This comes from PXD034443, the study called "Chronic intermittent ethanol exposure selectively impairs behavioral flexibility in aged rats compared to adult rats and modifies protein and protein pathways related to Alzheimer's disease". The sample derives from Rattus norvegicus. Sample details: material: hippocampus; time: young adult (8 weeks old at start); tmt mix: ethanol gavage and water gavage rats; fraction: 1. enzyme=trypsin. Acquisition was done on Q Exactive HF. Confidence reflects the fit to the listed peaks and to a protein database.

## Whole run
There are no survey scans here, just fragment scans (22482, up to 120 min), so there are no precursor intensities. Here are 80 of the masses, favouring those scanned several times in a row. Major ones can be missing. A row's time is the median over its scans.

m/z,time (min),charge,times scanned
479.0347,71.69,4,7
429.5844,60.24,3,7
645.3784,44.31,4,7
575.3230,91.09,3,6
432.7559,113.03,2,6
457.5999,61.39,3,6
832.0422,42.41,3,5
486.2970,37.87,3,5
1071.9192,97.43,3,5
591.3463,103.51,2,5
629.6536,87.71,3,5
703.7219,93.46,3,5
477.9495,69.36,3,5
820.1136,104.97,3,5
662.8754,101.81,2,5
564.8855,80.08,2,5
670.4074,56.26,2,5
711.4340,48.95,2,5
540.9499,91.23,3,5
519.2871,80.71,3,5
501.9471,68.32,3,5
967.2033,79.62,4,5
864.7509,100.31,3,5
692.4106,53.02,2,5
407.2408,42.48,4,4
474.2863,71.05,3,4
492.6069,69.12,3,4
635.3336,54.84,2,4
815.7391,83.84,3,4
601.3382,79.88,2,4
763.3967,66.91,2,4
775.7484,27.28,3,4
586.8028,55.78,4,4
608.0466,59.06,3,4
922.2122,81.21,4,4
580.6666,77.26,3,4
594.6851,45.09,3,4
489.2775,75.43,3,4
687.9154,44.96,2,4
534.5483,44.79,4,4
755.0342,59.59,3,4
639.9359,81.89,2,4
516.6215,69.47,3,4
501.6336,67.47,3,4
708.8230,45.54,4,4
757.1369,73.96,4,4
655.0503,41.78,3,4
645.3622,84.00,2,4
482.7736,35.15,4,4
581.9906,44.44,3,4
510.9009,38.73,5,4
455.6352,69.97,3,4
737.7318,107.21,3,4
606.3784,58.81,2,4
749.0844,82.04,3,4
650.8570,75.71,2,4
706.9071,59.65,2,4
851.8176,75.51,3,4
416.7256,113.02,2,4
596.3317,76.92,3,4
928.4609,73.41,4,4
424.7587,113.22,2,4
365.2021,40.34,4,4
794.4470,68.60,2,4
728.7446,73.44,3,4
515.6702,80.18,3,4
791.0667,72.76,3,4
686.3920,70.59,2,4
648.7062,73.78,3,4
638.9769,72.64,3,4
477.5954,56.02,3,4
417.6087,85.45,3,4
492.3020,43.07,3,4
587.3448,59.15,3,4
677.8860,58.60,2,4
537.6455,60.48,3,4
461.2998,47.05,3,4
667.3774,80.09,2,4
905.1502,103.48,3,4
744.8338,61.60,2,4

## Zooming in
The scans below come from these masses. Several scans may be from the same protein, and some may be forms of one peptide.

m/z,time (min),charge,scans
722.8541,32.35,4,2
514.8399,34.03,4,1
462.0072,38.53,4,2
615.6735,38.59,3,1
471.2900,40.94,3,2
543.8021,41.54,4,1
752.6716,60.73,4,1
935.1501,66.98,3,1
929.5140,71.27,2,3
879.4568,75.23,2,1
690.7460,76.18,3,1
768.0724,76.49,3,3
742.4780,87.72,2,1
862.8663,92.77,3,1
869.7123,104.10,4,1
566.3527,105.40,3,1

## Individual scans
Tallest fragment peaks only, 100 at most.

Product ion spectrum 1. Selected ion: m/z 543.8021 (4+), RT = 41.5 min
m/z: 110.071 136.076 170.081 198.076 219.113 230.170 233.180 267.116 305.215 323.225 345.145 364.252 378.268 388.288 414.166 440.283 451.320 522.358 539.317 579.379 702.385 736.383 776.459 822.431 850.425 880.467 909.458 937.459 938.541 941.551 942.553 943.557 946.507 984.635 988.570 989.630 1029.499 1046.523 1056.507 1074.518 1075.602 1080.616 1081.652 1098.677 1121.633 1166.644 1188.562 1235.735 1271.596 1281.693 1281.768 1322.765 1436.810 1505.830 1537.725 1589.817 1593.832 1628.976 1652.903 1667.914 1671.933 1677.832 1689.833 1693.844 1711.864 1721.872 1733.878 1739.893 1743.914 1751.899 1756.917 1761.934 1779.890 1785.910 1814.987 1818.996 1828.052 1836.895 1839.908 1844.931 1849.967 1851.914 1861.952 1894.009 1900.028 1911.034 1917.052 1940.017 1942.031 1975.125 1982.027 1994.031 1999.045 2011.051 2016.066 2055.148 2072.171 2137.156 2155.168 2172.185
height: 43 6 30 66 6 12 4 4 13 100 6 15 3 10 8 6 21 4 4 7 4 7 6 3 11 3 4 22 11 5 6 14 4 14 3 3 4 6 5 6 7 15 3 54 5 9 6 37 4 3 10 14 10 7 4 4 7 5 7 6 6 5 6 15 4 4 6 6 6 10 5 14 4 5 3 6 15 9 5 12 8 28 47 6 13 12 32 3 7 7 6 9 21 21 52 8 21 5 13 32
Assigned peaks: none
Top candidate: no peptide assigned

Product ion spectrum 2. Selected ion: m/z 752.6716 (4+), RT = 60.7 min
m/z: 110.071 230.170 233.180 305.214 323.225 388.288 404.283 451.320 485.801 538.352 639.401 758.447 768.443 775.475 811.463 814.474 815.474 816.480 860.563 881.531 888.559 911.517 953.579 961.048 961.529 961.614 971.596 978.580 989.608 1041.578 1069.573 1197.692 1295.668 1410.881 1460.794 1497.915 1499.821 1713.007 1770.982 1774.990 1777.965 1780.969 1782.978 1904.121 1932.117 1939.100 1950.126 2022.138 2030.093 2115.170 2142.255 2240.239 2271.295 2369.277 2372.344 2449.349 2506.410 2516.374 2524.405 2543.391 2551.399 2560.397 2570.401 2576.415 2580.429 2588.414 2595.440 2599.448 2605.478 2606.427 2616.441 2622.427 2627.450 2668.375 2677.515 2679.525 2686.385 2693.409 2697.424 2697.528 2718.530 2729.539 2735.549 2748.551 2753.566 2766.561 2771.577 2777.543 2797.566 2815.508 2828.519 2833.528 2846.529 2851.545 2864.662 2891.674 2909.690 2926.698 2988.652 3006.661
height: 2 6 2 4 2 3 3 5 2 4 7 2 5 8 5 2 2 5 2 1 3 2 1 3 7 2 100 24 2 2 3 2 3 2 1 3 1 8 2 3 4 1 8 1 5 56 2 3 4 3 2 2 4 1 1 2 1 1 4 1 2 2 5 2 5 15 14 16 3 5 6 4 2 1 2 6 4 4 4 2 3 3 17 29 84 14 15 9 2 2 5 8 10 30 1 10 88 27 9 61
Assigned peaks:
- 971.596: b7-H3PO4
- 1939.100: y12
- 978.580: y6
- 775.475: b5
- 1713.007: y10
- 639.401: y3
- 961.529: internal-PESQSK[+304.2071]
- 768.443: y4
- 1932.117: b13-H3PO4
- 451.320: y1
- 305.214: cleaved tag
- 538.352: y2
- 2030.093: b13
- 2271.295: b16-H3PO4
- 1497.915: y8
- 1069.573: b7
- 404.283: b1
- 888.559: b6
- 961.048: y12-H2O 2+
- 2022.138: y13-H3PO4
- 1295.668: b9
- 1197.692: b9-H3PO4
- 1410.881: y7
- 860.563: a6
- 758.447: b5-NH3
- 2142.255: b15-H3PO4
- 1041.578: a7
- 2240.239: b15
- 881.531: y5
- 2506.410: y18-H3PO4
- 2369.277: b16
- 1499.821: b12-H3PO4
- 2372.344: b17-H3PO4
Top candidate: [+304.2071]-VSAGRLT[+79.9663]PESQSK[+304.2071]PLETSK[+304.2071] (very high, 98%)
Protein: Synaptojanin-1 (Synj1, Q62910)

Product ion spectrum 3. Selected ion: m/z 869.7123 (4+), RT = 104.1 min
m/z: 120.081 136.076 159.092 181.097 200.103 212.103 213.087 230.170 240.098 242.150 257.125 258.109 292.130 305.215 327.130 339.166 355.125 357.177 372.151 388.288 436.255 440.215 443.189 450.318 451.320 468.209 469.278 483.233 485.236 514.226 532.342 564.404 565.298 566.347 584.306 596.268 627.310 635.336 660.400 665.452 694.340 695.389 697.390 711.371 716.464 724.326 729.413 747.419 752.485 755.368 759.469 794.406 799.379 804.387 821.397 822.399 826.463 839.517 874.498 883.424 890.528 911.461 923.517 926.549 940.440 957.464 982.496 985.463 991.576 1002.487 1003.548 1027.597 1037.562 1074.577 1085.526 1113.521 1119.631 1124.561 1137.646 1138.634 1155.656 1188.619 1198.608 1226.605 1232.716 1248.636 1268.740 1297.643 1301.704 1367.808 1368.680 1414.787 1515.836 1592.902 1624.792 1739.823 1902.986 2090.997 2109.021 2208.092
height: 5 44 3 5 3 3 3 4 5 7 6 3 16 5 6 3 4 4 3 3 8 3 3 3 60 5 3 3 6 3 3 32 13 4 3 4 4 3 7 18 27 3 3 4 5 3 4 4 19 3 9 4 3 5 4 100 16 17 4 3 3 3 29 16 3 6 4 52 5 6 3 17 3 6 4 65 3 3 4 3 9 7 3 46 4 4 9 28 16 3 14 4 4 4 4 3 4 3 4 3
Assigned peaks:
- 822.399: b4
- 1113.521: b6
- 451.320: y1
- 985.463: b5
- 1226.605: b7
- 136.076: immonium Y
- 564.404: y2
- 1297.643: b8
- 694.340: b3
- 752.485: y4
- 665.452: y3
- 839.517: y5
- 1027.597: y7
- 926.549: y6
- 292.130: internal-QY
- 1368.680: b9
- 565.298: b2
- 1155.656: y8
- 1268.740: y9
- 436.255: b1
- 242.150: internal-QI
- 957.464: a5
- 485.236: internal-QQDL
- 257.125: internal-QQ
- 240.098: internal-EQ-H2O
- 804.387: b4-H2O
- 305.215: cleaved tag
- 1624.792: b11
- 357.177: internal-QDL
- 1137.646: y8-H2O
- 1085.526: a6
- 794.406: a4
- 2109.021: b15
- 1138.634: y8-NH3
- 2208.092: b16
- 469.278: internal-LQQV
- 258.109: internal-EQ
- 372.151: internal-QQD
- 1198.608: a7
- 1739.823: b12
- 200.103: internal-AQ
- 443.189: internal-AQQD
- 1367.808: y10
Top candidate: [+304.2071]-MEEQYQIAAQQDLQQVLQTSSSTLK[+304.2071] (very high, 99%)
Protein: Glypican 5 (Gpc5, A0ABK0LRH5)

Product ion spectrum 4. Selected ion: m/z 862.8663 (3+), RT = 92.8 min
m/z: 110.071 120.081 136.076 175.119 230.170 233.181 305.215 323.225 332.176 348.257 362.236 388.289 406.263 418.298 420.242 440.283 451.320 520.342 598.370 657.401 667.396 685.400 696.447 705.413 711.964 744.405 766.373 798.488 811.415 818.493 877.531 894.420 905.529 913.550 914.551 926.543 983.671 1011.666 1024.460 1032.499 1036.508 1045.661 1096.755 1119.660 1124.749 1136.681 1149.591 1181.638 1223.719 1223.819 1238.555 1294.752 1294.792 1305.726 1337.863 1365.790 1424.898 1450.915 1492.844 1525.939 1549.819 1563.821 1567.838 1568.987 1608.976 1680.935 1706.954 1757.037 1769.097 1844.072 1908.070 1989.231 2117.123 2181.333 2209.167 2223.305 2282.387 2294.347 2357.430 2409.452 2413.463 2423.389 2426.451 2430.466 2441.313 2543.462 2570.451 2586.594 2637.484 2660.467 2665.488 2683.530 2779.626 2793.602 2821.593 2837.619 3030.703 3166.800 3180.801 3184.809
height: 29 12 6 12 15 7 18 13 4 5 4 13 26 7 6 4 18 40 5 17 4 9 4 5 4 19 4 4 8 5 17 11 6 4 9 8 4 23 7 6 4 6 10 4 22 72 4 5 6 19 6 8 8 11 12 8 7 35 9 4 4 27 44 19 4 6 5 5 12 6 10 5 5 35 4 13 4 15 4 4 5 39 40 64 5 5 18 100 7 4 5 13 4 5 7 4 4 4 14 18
Assigned peaks:
- 2586.594: precursor
- 1136.681: y11
- 2181.333: y18
- 1450.915: b8
- 406.263: b1
- 1568.987: y12
- 305.215: cleaved tag
- 877.531: a6
- 1769.097: y14
- 175.119: y1
- 685.400: y6
- 926.543: y9
- 905.529: b6
- 1989.231: b14
- 598.370: y5
- 705.413: b4
- 818.493: b5
- 667.396: y6-H2O
- 1119.660: y11-NH3
- 798.488: y7
Top candidate: [+304.2071]-TPTTLSIK[+304.2071]PLGAISPVLNR (very high, 99%)
Protein: PDZ domain-containing protein 8 (Pdzd8, D3ZXY2)

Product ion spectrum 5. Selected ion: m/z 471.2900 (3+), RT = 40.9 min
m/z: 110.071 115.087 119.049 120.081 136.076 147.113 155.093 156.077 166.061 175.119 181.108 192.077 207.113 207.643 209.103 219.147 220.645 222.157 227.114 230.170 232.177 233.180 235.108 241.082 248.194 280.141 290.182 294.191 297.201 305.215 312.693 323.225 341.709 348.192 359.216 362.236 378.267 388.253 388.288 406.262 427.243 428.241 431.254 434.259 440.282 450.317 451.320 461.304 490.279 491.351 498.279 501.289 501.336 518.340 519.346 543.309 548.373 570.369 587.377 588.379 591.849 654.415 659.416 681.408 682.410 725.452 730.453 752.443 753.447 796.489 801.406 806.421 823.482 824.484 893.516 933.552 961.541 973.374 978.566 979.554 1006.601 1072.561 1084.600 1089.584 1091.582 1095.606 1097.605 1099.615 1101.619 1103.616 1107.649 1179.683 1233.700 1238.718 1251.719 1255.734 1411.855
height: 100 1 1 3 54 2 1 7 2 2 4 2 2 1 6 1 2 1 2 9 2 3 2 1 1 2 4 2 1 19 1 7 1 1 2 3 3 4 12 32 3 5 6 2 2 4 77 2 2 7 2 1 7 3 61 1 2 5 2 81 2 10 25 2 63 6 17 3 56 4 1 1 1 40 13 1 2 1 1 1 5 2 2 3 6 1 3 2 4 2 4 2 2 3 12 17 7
Assigned peaks:
- 110.071: immonium H
- 588.379: y2
- 451.320: y1
- 682.410: b3
- 519.346: b2
- 753.447: b4
- 136.076: immonium Y
- 824.484: b5
- 406.262: b1
- 659.416: y3
- 305.215: cleaved tag
- 730.453: y4
- 893.516: y5
- 654.415: a3
- 1411.855: precursor
- 501.336: b2-H2O
- 491.351: a2
- 209.103: internal-AH
- 725.452: a4
- 570.369: y2-H2O
- 1006.601: y6
- 796.489: a5
- 181.108: internal-AH-CO
- 378.267: a1
- 961.541: b6
- 235.108: internal-YA
- 207.113: internal-YA-CO
- 280.141: internal-AAH
- 933.552: a6
- 348.192: internal-IYA
Top candidate: [+304.2071]-TIYAAHK[+304.2071] (very high, 99%)
Protein: Synaptojanin-1 (Synj1, Q62910)

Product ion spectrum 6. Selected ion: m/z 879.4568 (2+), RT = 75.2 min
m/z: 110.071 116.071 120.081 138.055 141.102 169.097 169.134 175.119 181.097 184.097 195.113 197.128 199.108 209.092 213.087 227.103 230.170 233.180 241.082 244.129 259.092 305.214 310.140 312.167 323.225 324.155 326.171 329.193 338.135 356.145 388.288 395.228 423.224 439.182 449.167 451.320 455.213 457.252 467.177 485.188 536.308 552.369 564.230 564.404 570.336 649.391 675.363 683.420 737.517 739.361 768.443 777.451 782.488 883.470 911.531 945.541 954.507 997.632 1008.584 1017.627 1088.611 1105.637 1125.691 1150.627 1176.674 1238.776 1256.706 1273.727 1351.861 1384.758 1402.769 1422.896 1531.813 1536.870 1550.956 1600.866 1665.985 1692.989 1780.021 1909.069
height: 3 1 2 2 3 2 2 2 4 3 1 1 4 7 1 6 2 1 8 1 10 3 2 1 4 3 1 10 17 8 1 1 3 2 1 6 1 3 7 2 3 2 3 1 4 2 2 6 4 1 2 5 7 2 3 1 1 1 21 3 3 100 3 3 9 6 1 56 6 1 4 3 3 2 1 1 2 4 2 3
Assigned peaks:
- 1105.637: y10
- 1273.727: y12
- 1008.584: y9
- 338.135: b3-H2O
- 329.193: y3
- 259.092: internal-EE
- 1176.674: y11
- 356.145: b3
- 241.082: internal-EE-H2O
- 209.092: b2-H2O
- 782.488: y7
- 467.177: b4-H2O
- 227.103: b2
- 683.420: y6
- 570.336: y5
- 199.108: a2
- 1402.769: y13
- 457.252: y4
- 1088.611: y10-NH3
- 911.531: y8
- 423.224: internal-PPEV
- 536.308: internal-PPEVL
- 1531.813: y14
- 564.230: b5-H2O
- 324.155: internal-PPE
- 141.102: internal-PA-CO
- 169.097: internal-PA
- 175.119: y1
- 649.391: internal-PPEVLL
- 485.188: b4
- 1384.758: y13-H2O
- 312.167: y3-NH3
- 326.171: internal-PEV
- 195.113: internal-PP
- 1256.706: y12-NH3
Top candidate: EPEEPAPPEVLLQPGR (very high, 99%)
Protein: DENN domain-containing protein 11 (Dennd11, Q0PGW2)

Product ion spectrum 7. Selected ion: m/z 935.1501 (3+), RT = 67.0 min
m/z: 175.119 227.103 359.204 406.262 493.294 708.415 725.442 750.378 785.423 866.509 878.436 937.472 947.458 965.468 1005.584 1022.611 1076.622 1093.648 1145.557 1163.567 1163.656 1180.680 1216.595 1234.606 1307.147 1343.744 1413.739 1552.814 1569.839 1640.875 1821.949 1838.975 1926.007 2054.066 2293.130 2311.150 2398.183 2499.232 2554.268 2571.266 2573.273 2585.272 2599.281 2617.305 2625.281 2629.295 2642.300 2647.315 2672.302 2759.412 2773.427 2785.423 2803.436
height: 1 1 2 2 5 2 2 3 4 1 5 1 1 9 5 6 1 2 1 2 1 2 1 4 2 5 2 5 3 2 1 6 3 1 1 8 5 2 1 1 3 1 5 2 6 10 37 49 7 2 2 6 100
Assigned peaks:
- 2803.436: precursor
- 965.468: b6
- 2311.150: y21
- 1838.975: y17
- 1022.611: y9
- 2398.183: y22
- 1343.744: y12
- 1552.814: y14-NH3
- 1005.584: y9-NH3
- 878.436: b5
- 493.294: b2
- 1234.606: b9
- 785.423: y14 2+
- 1569.839: y14
- 750.378: b4
- 1926.007: y18
- 1640.875: y15
- 406.262: b1
- 359.204: y3
- 708.415: y6-NH3
- 1180.680: y11
- 725.442: y6
- 1093.648: y10
- 1163.567: b8
- 175.119: y1
- 1163.656: y11-NH3
- 1216.595: b9-H2O
- 1076.622: y10-NH3
- 937.472: a6
- 1821.949: y17-NH3
- 2293.130: y21-H2O
- 1145.557: b8-H2O
- 2054.066: y19
- 947.458: b6-H2O
Top candidate: [+304.2071]-TSPC[+57.0215]QSPTAPEYSAPSLPIRPSR (very high, 99%)
Protein: Synaptojanin-1 (Synj1, Q62910)

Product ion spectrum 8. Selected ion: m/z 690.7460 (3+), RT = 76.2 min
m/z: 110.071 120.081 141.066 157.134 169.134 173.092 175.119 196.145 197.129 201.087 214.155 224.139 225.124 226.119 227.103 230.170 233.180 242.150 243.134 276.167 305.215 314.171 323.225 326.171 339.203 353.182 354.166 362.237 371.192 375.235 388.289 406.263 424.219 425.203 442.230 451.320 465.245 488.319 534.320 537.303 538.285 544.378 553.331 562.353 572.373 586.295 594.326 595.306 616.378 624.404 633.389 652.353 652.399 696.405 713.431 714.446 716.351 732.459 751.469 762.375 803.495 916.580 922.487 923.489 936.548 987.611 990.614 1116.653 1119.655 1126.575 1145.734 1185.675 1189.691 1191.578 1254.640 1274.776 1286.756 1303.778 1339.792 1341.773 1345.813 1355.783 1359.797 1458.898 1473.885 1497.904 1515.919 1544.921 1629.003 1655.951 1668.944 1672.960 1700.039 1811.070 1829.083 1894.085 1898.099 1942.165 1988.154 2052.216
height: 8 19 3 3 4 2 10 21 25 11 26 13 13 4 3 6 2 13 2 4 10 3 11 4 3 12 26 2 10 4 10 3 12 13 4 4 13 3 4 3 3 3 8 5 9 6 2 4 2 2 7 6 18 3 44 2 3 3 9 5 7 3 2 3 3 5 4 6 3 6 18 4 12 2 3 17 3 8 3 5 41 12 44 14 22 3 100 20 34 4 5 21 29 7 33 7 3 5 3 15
Assigned peaks:
- 1515.919: y11
- 713.431: y6
- 1345.813: y9
- 1629.003: y12
- 1829.083: y14
- 1700.039: y13
- 214.155: a2
- 354.166: b3-NH3
- 1145.734: y7
- 1274.776: y8
- 1458.898: y10
- 224.139: b2-H2O
- 425.203: b4-NH3
- 225.124: b2-NH3
- 242.150: b2
- 424.219: b4-H2O
- 353.182: b3-H2O
- 201.087: internal-EA
- 371.192: b3
- 175.119: y1
- 305.215: cleaved tag
- 1811.070: y14-H2O
- 633.389: internal-AEK[+304.2071]
- 1942.165: y15
- 562.353: internal-EK[+304.2071]
- 226.119: internal-PQ
- 595.306: b6-NH3
- 375.235: y3
- 442.230: b4
- 276.167: y2
- 314.171: internal-LEA
- 1497.904: y11-H2O
- 1339.792: b10-H2O
- 696.405: y6-NH3
- 339.203: internal-PQL
- 488.319: y4
- 538.285: b5-NH3
- 537.303: b5-H2O
- 616.378: y5
- 594.326: b6-H2O
- 243.134: internal-LE
- 173.092: internal-EA-CO
Top candidate: QLEALGLAEK[+304.2071]PQLVTR (very high, 99%)
Protein: Synaptojanin-1 (Synj1, Q62910)

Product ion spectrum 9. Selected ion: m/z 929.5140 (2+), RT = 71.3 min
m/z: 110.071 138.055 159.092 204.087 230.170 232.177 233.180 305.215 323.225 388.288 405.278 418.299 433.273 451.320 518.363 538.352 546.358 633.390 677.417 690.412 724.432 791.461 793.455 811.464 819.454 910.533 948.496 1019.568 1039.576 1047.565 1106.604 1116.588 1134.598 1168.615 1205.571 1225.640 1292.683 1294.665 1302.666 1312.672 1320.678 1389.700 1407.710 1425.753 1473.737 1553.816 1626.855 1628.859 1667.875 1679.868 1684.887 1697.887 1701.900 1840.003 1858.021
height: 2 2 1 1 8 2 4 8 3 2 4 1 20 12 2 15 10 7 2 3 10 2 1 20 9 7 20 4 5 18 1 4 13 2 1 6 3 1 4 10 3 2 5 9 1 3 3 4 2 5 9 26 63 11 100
Assigned peaks:
- 1858.021: precursor
- 811.464: y4
- 433.273: b1
- 948.496: b6
- 1047.565: b7
- 538.352: y2
- 1134.598: b8
- 451.320: y1
- 724.432: y3
- 1312.672: y9
- 546.358: b2
- 1425.753: y10
- 819.454: b5
- 305.215: cleaved tag
- 633.390: b3
- 910.533: y5
- 1225.640: y8
- 1039.576: y6
- 1407.710: b10
- 1302.666: b9-H2O
- 1116.588: b8-H2O
- 405.278: a1
- 1019.568: a7
- 1320.678: b9
- 1292.683: a9
- 690.412: b4
- 518.363: a2
- 791.461: a5
- 1168.615: y7
- 1389.700: b10-H2O
- 159.092: immonium W
- 1294.665: y9-H2O
- 793.455: y4-H2O
- 1106.604: a8
Top candidate: [+304.2071]-QLSGEEVSWSK[+304.2071] (very high, 99%)
Protein: E3 ubiquitin-protein ligase HECTD3 (Hectd3, F1LVZ9)

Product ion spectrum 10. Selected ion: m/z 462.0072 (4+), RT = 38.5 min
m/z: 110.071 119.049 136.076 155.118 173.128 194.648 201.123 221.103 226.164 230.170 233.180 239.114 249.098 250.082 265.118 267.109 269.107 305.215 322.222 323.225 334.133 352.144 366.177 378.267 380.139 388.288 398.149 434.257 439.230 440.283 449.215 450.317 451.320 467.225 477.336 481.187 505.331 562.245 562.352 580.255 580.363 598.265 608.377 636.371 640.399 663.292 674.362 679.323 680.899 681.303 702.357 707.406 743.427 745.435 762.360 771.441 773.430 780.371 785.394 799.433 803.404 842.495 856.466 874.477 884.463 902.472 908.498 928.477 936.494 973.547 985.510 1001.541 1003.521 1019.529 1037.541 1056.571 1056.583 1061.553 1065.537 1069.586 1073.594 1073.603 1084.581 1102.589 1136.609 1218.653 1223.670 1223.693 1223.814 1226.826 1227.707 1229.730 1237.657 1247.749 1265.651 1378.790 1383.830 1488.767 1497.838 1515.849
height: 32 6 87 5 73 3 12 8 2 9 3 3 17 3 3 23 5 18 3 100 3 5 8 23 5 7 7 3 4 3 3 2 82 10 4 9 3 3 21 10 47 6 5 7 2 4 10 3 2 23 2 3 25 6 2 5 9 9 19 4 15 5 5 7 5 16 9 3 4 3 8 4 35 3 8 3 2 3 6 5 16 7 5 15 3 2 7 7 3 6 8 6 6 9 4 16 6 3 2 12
Assigned peaks:
- 136.076: immonium Y
- 451.320: y1
- 580.363: y2
- 1003.521: b6
- 110.071: immonium H
- 743.427: y3
- 378.267: a1
- 562.352: y2-H2O
- 305.215: cleaved tag
- 902.472: b5
- 1102.589: b7
- 985.510: b6-H2O
- 366.177: internal-VEH
- 874.477: a5
- 398.149: internal-EHM
- 1237.657: a8
- 884.463: b5-H2O
- 842.495: y4
- 380.139: internal-EHM-H2O
- 1084.581: b7-H2O
- 1265.651: b8
- 477.336: a2
- 505.331: b2
- 1056.571: y6-H2O
- 226.164: y1 2+
Top candidate: [+304.2071]-TVEHMTVYEK[+304.2071] (very high, 99%)
Protein: Glycerophosphocholine cholinephosphodiesterase ENPP6 (Enpp6, B0BND0)

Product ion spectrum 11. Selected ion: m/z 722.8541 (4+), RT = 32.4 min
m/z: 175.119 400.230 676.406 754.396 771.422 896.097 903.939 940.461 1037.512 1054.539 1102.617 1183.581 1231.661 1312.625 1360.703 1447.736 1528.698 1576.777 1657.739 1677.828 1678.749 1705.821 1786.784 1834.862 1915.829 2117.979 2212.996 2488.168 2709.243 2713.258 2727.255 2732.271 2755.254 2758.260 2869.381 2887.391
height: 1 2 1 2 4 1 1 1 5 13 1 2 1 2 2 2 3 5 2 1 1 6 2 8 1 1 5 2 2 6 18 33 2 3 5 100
Assigned peaks:
- 1054.539: y11
- 1834.862: b13
- 1705.821: b12
- 1037.512: y11-NH3
- 1576.777: b11
- 2212.996: y21
- 771.422: y8
- 1528.698: y15
- 1786.784: y17
- 400.230: y4
- 1183.581: y12
- 1360.703: b9
- 1657.739: y16
- 1312.625: y13
- 754.396: y8-NH3
- 1447.736: b10
- 175.119: y1
- 1915.829: y18
- 940.461: y10-NH3
- 2117.979: b16
- 1677.828: a12
- 1102.617: b7
- 676.406: b3
- 1231.661: b8
Top candidate: [+304.2071]-SQRPSLEEESEEEPGEGGTRPGAR (very high, 99%)
Protein: Protein phosphatase 1 regulatory subunit 3E (Ppp1r3e, P0C7L8)

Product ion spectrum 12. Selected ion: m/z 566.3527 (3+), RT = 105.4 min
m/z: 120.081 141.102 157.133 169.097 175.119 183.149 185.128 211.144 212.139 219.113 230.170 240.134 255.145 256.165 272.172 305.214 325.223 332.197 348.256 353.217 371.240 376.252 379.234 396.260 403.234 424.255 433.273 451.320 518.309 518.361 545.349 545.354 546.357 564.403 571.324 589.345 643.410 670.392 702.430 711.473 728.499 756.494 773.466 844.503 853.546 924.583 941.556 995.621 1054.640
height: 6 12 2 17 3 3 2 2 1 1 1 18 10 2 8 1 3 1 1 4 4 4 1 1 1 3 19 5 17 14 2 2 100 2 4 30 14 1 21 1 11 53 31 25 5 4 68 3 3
Assigned peaks:
- 546.357: b3
- 941.556: y9
- 756.494: b5
- 773.466: y7
- 589.345: y5
- 844.503: y8
- 702.430: y6
- 433.273: b2
- 240.134: internal-PAA
- 169.097: internal-PA
- 518.309: y4
- 518.361: a3
- 643.410: b4
- 141.102: internal-PA-CO
- 728.499: a5
- 255.145: y2-NH3
- 272.172: y2
- 120.081: immonium F
- 853.546: b6
- 376.252: b1
- 353.217: internal-LPAA
- 571.324: internal-PAALAF
- 371.240: y3
- 924.583: b7
- 183.149: internal-LP-CO
- 175.119: y1
- 424.255: internal-PAALA
- 995.621: b8
- 1054.640: y10
- 256.165: internal-AAL
- 185.128: internal-AL
- 157.133: internal-AL-CO
- 211.144: internal-LP
- 332.197: internal-LAF
- 219.113: internal-AF
- 305.214: cleaved tag
- 403.234: internal-ALAF
- 348.256: a1
- 379.234: internal-PLPA
Top candidate: [+304.2071]-AGLPLPAALAFVPR (very high, 99%)
Protein: E3 ubiquitin-protein ligase HECTD3 (Hectd3, F1LVZ9)

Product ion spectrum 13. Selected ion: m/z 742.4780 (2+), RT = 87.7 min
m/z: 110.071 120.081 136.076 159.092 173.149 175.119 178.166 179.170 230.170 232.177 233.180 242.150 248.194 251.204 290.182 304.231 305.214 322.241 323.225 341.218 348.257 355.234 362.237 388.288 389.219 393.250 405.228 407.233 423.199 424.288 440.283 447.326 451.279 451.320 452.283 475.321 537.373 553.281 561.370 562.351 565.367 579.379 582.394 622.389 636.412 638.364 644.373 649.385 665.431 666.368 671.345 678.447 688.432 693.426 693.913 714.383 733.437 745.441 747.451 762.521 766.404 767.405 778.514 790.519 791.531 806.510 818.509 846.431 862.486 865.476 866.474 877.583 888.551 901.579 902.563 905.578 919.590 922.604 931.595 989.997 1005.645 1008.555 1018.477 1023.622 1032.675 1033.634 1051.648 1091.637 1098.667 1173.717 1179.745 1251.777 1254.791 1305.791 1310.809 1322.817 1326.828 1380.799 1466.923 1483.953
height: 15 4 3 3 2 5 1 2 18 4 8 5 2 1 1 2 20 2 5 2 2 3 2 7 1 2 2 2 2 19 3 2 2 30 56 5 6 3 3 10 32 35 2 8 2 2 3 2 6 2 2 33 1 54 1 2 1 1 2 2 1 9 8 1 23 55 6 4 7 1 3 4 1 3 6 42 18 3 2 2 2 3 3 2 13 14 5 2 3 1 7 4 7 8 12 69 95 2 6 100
Assigned peaks:
- 1483.953: precursor
- 452.283: b1
- 806.510: b4
- 693.426: b3
- 905.578: b5
- 579.379: y2
- 678.447: y3
- 565.367: b2
- 451.320: y1
- 791.531: y4
- 305.214: cleaved tag
- 424.288: a1
- 919.590: y5
- 1033.634: b6
- 1032.675: y6
- 562.351: y2-NH3
- 778.514: a4
- 902.563: y5-NH3
- 665.431: a3
- 537.373: a2
- 242.150: internal-IQ
- 120.081: immonium F
- 877.583: a5
- 561.370: y2-H2O
- 355.234: internal-IQL
- 341.218: internal-QLV
- 1005.645: a6
- 888.551: b5-NH3
Top candidate: [+304.2071]-FIQLVQK[+304.2071] (very high, 99%)
Protein: E3 ubiquitin-protein ligase HECTD3 (Hectd3, F1LVZ9)

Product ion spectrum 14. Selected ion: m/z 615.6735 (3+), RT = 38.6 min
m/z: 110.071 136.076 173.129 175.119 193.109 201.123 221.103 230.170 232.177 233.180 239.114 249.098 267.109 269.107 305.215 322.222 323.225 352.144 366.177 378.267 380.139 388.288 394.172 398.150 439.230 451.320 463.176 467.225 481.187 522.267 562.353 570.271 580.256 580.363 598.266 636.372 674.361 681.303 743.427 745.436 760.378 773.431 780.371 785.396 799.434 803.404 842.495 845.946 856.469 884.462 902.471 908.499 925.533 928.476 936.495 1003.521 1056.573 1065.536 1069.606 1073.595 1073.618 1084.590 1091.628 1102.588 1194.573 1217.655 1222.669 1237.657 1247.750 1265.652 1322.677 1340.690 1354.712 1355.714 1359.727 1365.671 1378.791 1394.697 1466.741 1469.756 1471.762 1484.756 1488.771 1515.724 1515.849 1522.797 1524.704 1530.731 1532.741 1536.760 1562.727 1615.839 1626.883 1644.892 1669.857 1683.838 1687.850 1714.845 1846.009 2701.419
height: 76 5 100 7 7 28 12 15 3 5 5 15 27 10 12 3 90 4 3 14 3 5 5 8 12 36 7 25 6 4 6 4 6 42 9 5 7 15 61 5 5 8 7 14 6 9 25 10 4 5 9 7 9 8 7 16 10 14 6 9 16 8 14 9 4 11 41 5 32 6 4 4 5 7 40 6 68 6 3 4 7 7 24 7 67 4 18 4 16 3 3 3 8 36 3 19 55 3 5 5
Same neutral mass as scan 10, at another charge and at about the same time. Recurring here: scan 10's b5, b6, b7, b8, y1, y2, y3 and y4.
Assigned peaks:
- 110.071: immonium H
- 743.427: y3
- 580.363: y2
- 451.320: y1
- 842.495: y4
- 1003.521: b6
- 378.267: a1
- 305.215: cleaved tag
- 1056.573: y6-H2O
- 1102.588: b7
- 902.471: b5
- 925.533: y5-H2O
- 398.150: internal-EHM
- 1394.697: b9
- 1265.652: b8
- 562.353: y2-H2O
- 884.462: b5-H2O
- 136.076: immonium Y
- 1237.657: a8
- 1340.690: y8
- 1322.677: y8-H2O
- 380.139: internal-EHM-H2O
- 366.177: internal-VEH
Top candidate: [+304.2071]-TVEHMTVYEK[+304.2071] (very high, 99%)
Protein: Glycerophosphocholine cholinephosphodiesterase ENPP6 (Enpp6, B0BND0)

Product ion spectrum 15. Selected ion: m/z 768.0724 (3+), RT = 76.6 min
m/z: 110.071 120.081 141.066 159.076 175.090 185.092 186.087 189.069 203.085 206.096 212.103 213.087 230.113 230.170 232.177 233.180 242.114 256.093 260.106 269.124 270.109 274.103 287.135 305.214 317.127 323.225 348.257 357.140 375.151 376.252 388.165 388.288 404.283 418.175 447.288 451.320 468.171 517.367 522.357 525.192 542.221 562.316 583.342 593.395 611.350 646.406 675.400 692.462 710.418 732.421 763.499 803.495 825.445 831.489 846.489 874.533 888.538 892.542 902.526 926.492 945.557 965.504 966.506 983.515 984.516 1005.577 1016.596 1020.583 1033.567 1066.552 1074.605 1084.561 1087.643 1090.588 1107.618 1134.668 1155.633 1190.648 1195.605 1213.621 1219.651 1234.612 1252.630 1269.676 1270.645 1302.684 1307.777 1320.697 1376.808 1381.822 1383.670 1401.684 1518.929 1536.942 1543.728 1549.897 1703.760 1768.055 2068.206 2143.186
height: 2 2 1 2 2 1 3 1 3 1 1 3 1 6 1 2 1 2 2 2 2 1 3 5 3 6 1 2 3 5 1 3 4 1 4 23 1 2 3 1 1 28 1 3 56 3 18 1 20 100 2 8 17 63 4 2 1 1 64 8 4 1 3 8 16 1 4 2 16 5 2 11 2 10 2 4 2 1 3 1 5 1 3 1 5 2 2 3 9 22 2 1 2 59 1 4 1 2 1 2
Assigned peaks:
- 732.421: b5
- 902.526: b7
- 831.489: b6
- 611.350: y2
- 562.316: b3
- 451.320: y1
- 710.418: y3
- 675.400: b4
- 825.445: y4
- 1033.567: b8
- 1084.561: y7
- 1090.588: b9
- 803.495: a6
- 926.492: y5
- 983.515: y6
- 305.214: cleaved tag
- 376.252: b1
- 1066.552: y7-H2O
- 447.288: b2
- 186.087: internal-GQ
- 287.135: internal-GQT
- 375.151: internal-TGTD
- 317.127: internal-MGQ
- 203.085: internal-AM
- 1195.605: y8-NH3
- 175.090: internal-AM-CO
- 269.124: internal-GQT-H2O
- 874.533: a7
- 256.093: internal-GTD-H2O
- 159.076: internal-TG
- 260.106: internal-VC[+57.0215]
- 965.504: y6-H2O
- 230.113: internal-QT
- 274.103: internal-GTD
- 212.103: internal-QT-H2O
- 418.175: internal-MGQT
- 348.257: a1
- 189.069: internal-MG
- 388.165: internal-AMGQ
- 141.066: internal-TG-H2O
- 1005.577: a8
Top candidate: [+304.2071]-AADIGVAMGQTGTDVC[+57.0215]K[+304.2071] (very high, 99%)
Protein: Calcium-transporting ATPase type 2C member 1 (Atp2c1, Q64566)

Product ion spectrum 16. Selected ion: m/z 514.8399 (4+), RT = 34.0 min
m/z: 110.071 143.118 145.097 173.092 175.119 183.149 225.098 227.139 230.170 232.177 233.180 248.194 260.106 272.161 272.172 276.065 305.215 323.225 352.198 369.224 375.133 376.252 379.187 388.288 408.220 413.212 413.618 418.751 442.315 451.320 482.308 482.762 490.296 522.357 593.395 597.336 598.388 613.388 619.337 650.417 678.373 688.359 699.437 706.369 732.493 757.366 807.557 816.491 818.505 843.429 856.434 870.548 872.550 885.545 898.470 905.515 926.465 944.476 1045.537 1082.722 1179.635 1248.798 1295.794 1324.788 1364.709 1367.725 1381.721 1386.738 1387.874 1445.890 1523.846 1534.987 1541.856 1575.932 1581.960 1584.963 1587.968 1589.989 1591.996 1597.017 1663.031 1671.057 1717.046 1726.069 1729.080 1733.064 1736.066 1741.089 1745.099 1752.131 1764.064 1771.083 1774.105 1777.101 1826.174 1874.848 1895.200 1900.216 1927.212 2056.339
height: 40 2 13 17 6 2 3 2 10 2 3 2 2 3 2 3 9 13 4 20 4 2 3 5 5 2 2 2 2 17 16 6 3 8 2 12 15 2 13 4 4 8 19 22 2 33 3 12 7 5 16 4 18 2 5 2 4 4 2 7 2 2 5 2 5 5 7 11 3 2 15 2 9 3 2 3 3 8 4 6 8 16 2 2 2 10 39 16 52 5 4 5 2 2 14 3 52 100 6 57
Assigned peaks: none
Top candidate: unidentified

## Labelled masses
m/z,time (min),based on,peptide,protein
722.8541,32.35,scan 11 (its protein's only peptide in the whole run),[+304.2071]-SQRPSLEEESEEEPGEGGTRPGAR,Ppp1r3e (rests on one peptide)
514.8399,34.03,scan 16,unknown,-
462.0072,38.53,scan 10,[+304.2071]-TVEHMTVYEK[+304.2071],Enpp6
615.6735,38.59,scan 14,[+304.2071]-TVEHMTVYEK[+304.2071],Enpp6
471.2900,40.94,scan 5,[+304.2071]-TIYAAHK[+304.2071],Synj1
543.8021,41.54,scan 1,unknown,-
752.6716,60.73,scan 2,[+304.2071]-VSAGRLT[+79.9663]PESQSK[+304.2071]PLETSK[+304.2071],Synj1
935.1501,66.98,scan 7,[+304.2071]-TSPC[+57.0215]QSPTAPEYSAPSLPIRPSR,Synj1
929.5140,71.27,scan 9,[+304.2071]-QLSGEEVSWSK[+304.2071],Hectd3
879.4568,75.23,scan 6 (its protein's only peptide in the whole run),EPEEPAPPEVLLQPGR,Dennd11 (rests on one peptide)
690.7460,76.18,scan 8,QLEALGLAEK[+304.2071]PQLVTR,Synj1
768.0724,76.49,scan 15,[+304.2071]-AADIGVAMGQTGTDVC[+57.0215]K[+304.2071],Atp2c1
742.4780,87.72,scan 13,[+304.2071]-FIQLVQK[+304.2071],Hectd3
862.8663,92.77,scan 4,[+304.2071]-TPTTLSIK[+304.2071]PLGAISPVLNR,Pdzd8
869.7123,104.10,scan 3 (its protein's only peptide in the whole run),[+304.2071]-MEEQYQIAAQQDLQQVLQTSSSTLK[+304.2071],Gpc5 (rests on one peptide)
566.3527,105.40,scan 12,[+304.2071]-AGLPLPAALAFVPR,Hectd3

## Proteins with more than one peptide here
- Scans 2, 5, 7 and 8: 4 peptides of Synaptojanin-1 (Synj1, Q62910). These scans cover residues 191-197, 405-420, 1048-1070 and 1211-1229 of its 1574 residues.
- Scans 9, 12 and 13: 3 peptides of E3 ubiquitin-protein ligase HECTD3 (Hectd3, F1LVZ9). These scans cover residues 32-45, 626-636 and 699-705 of its 861 residues.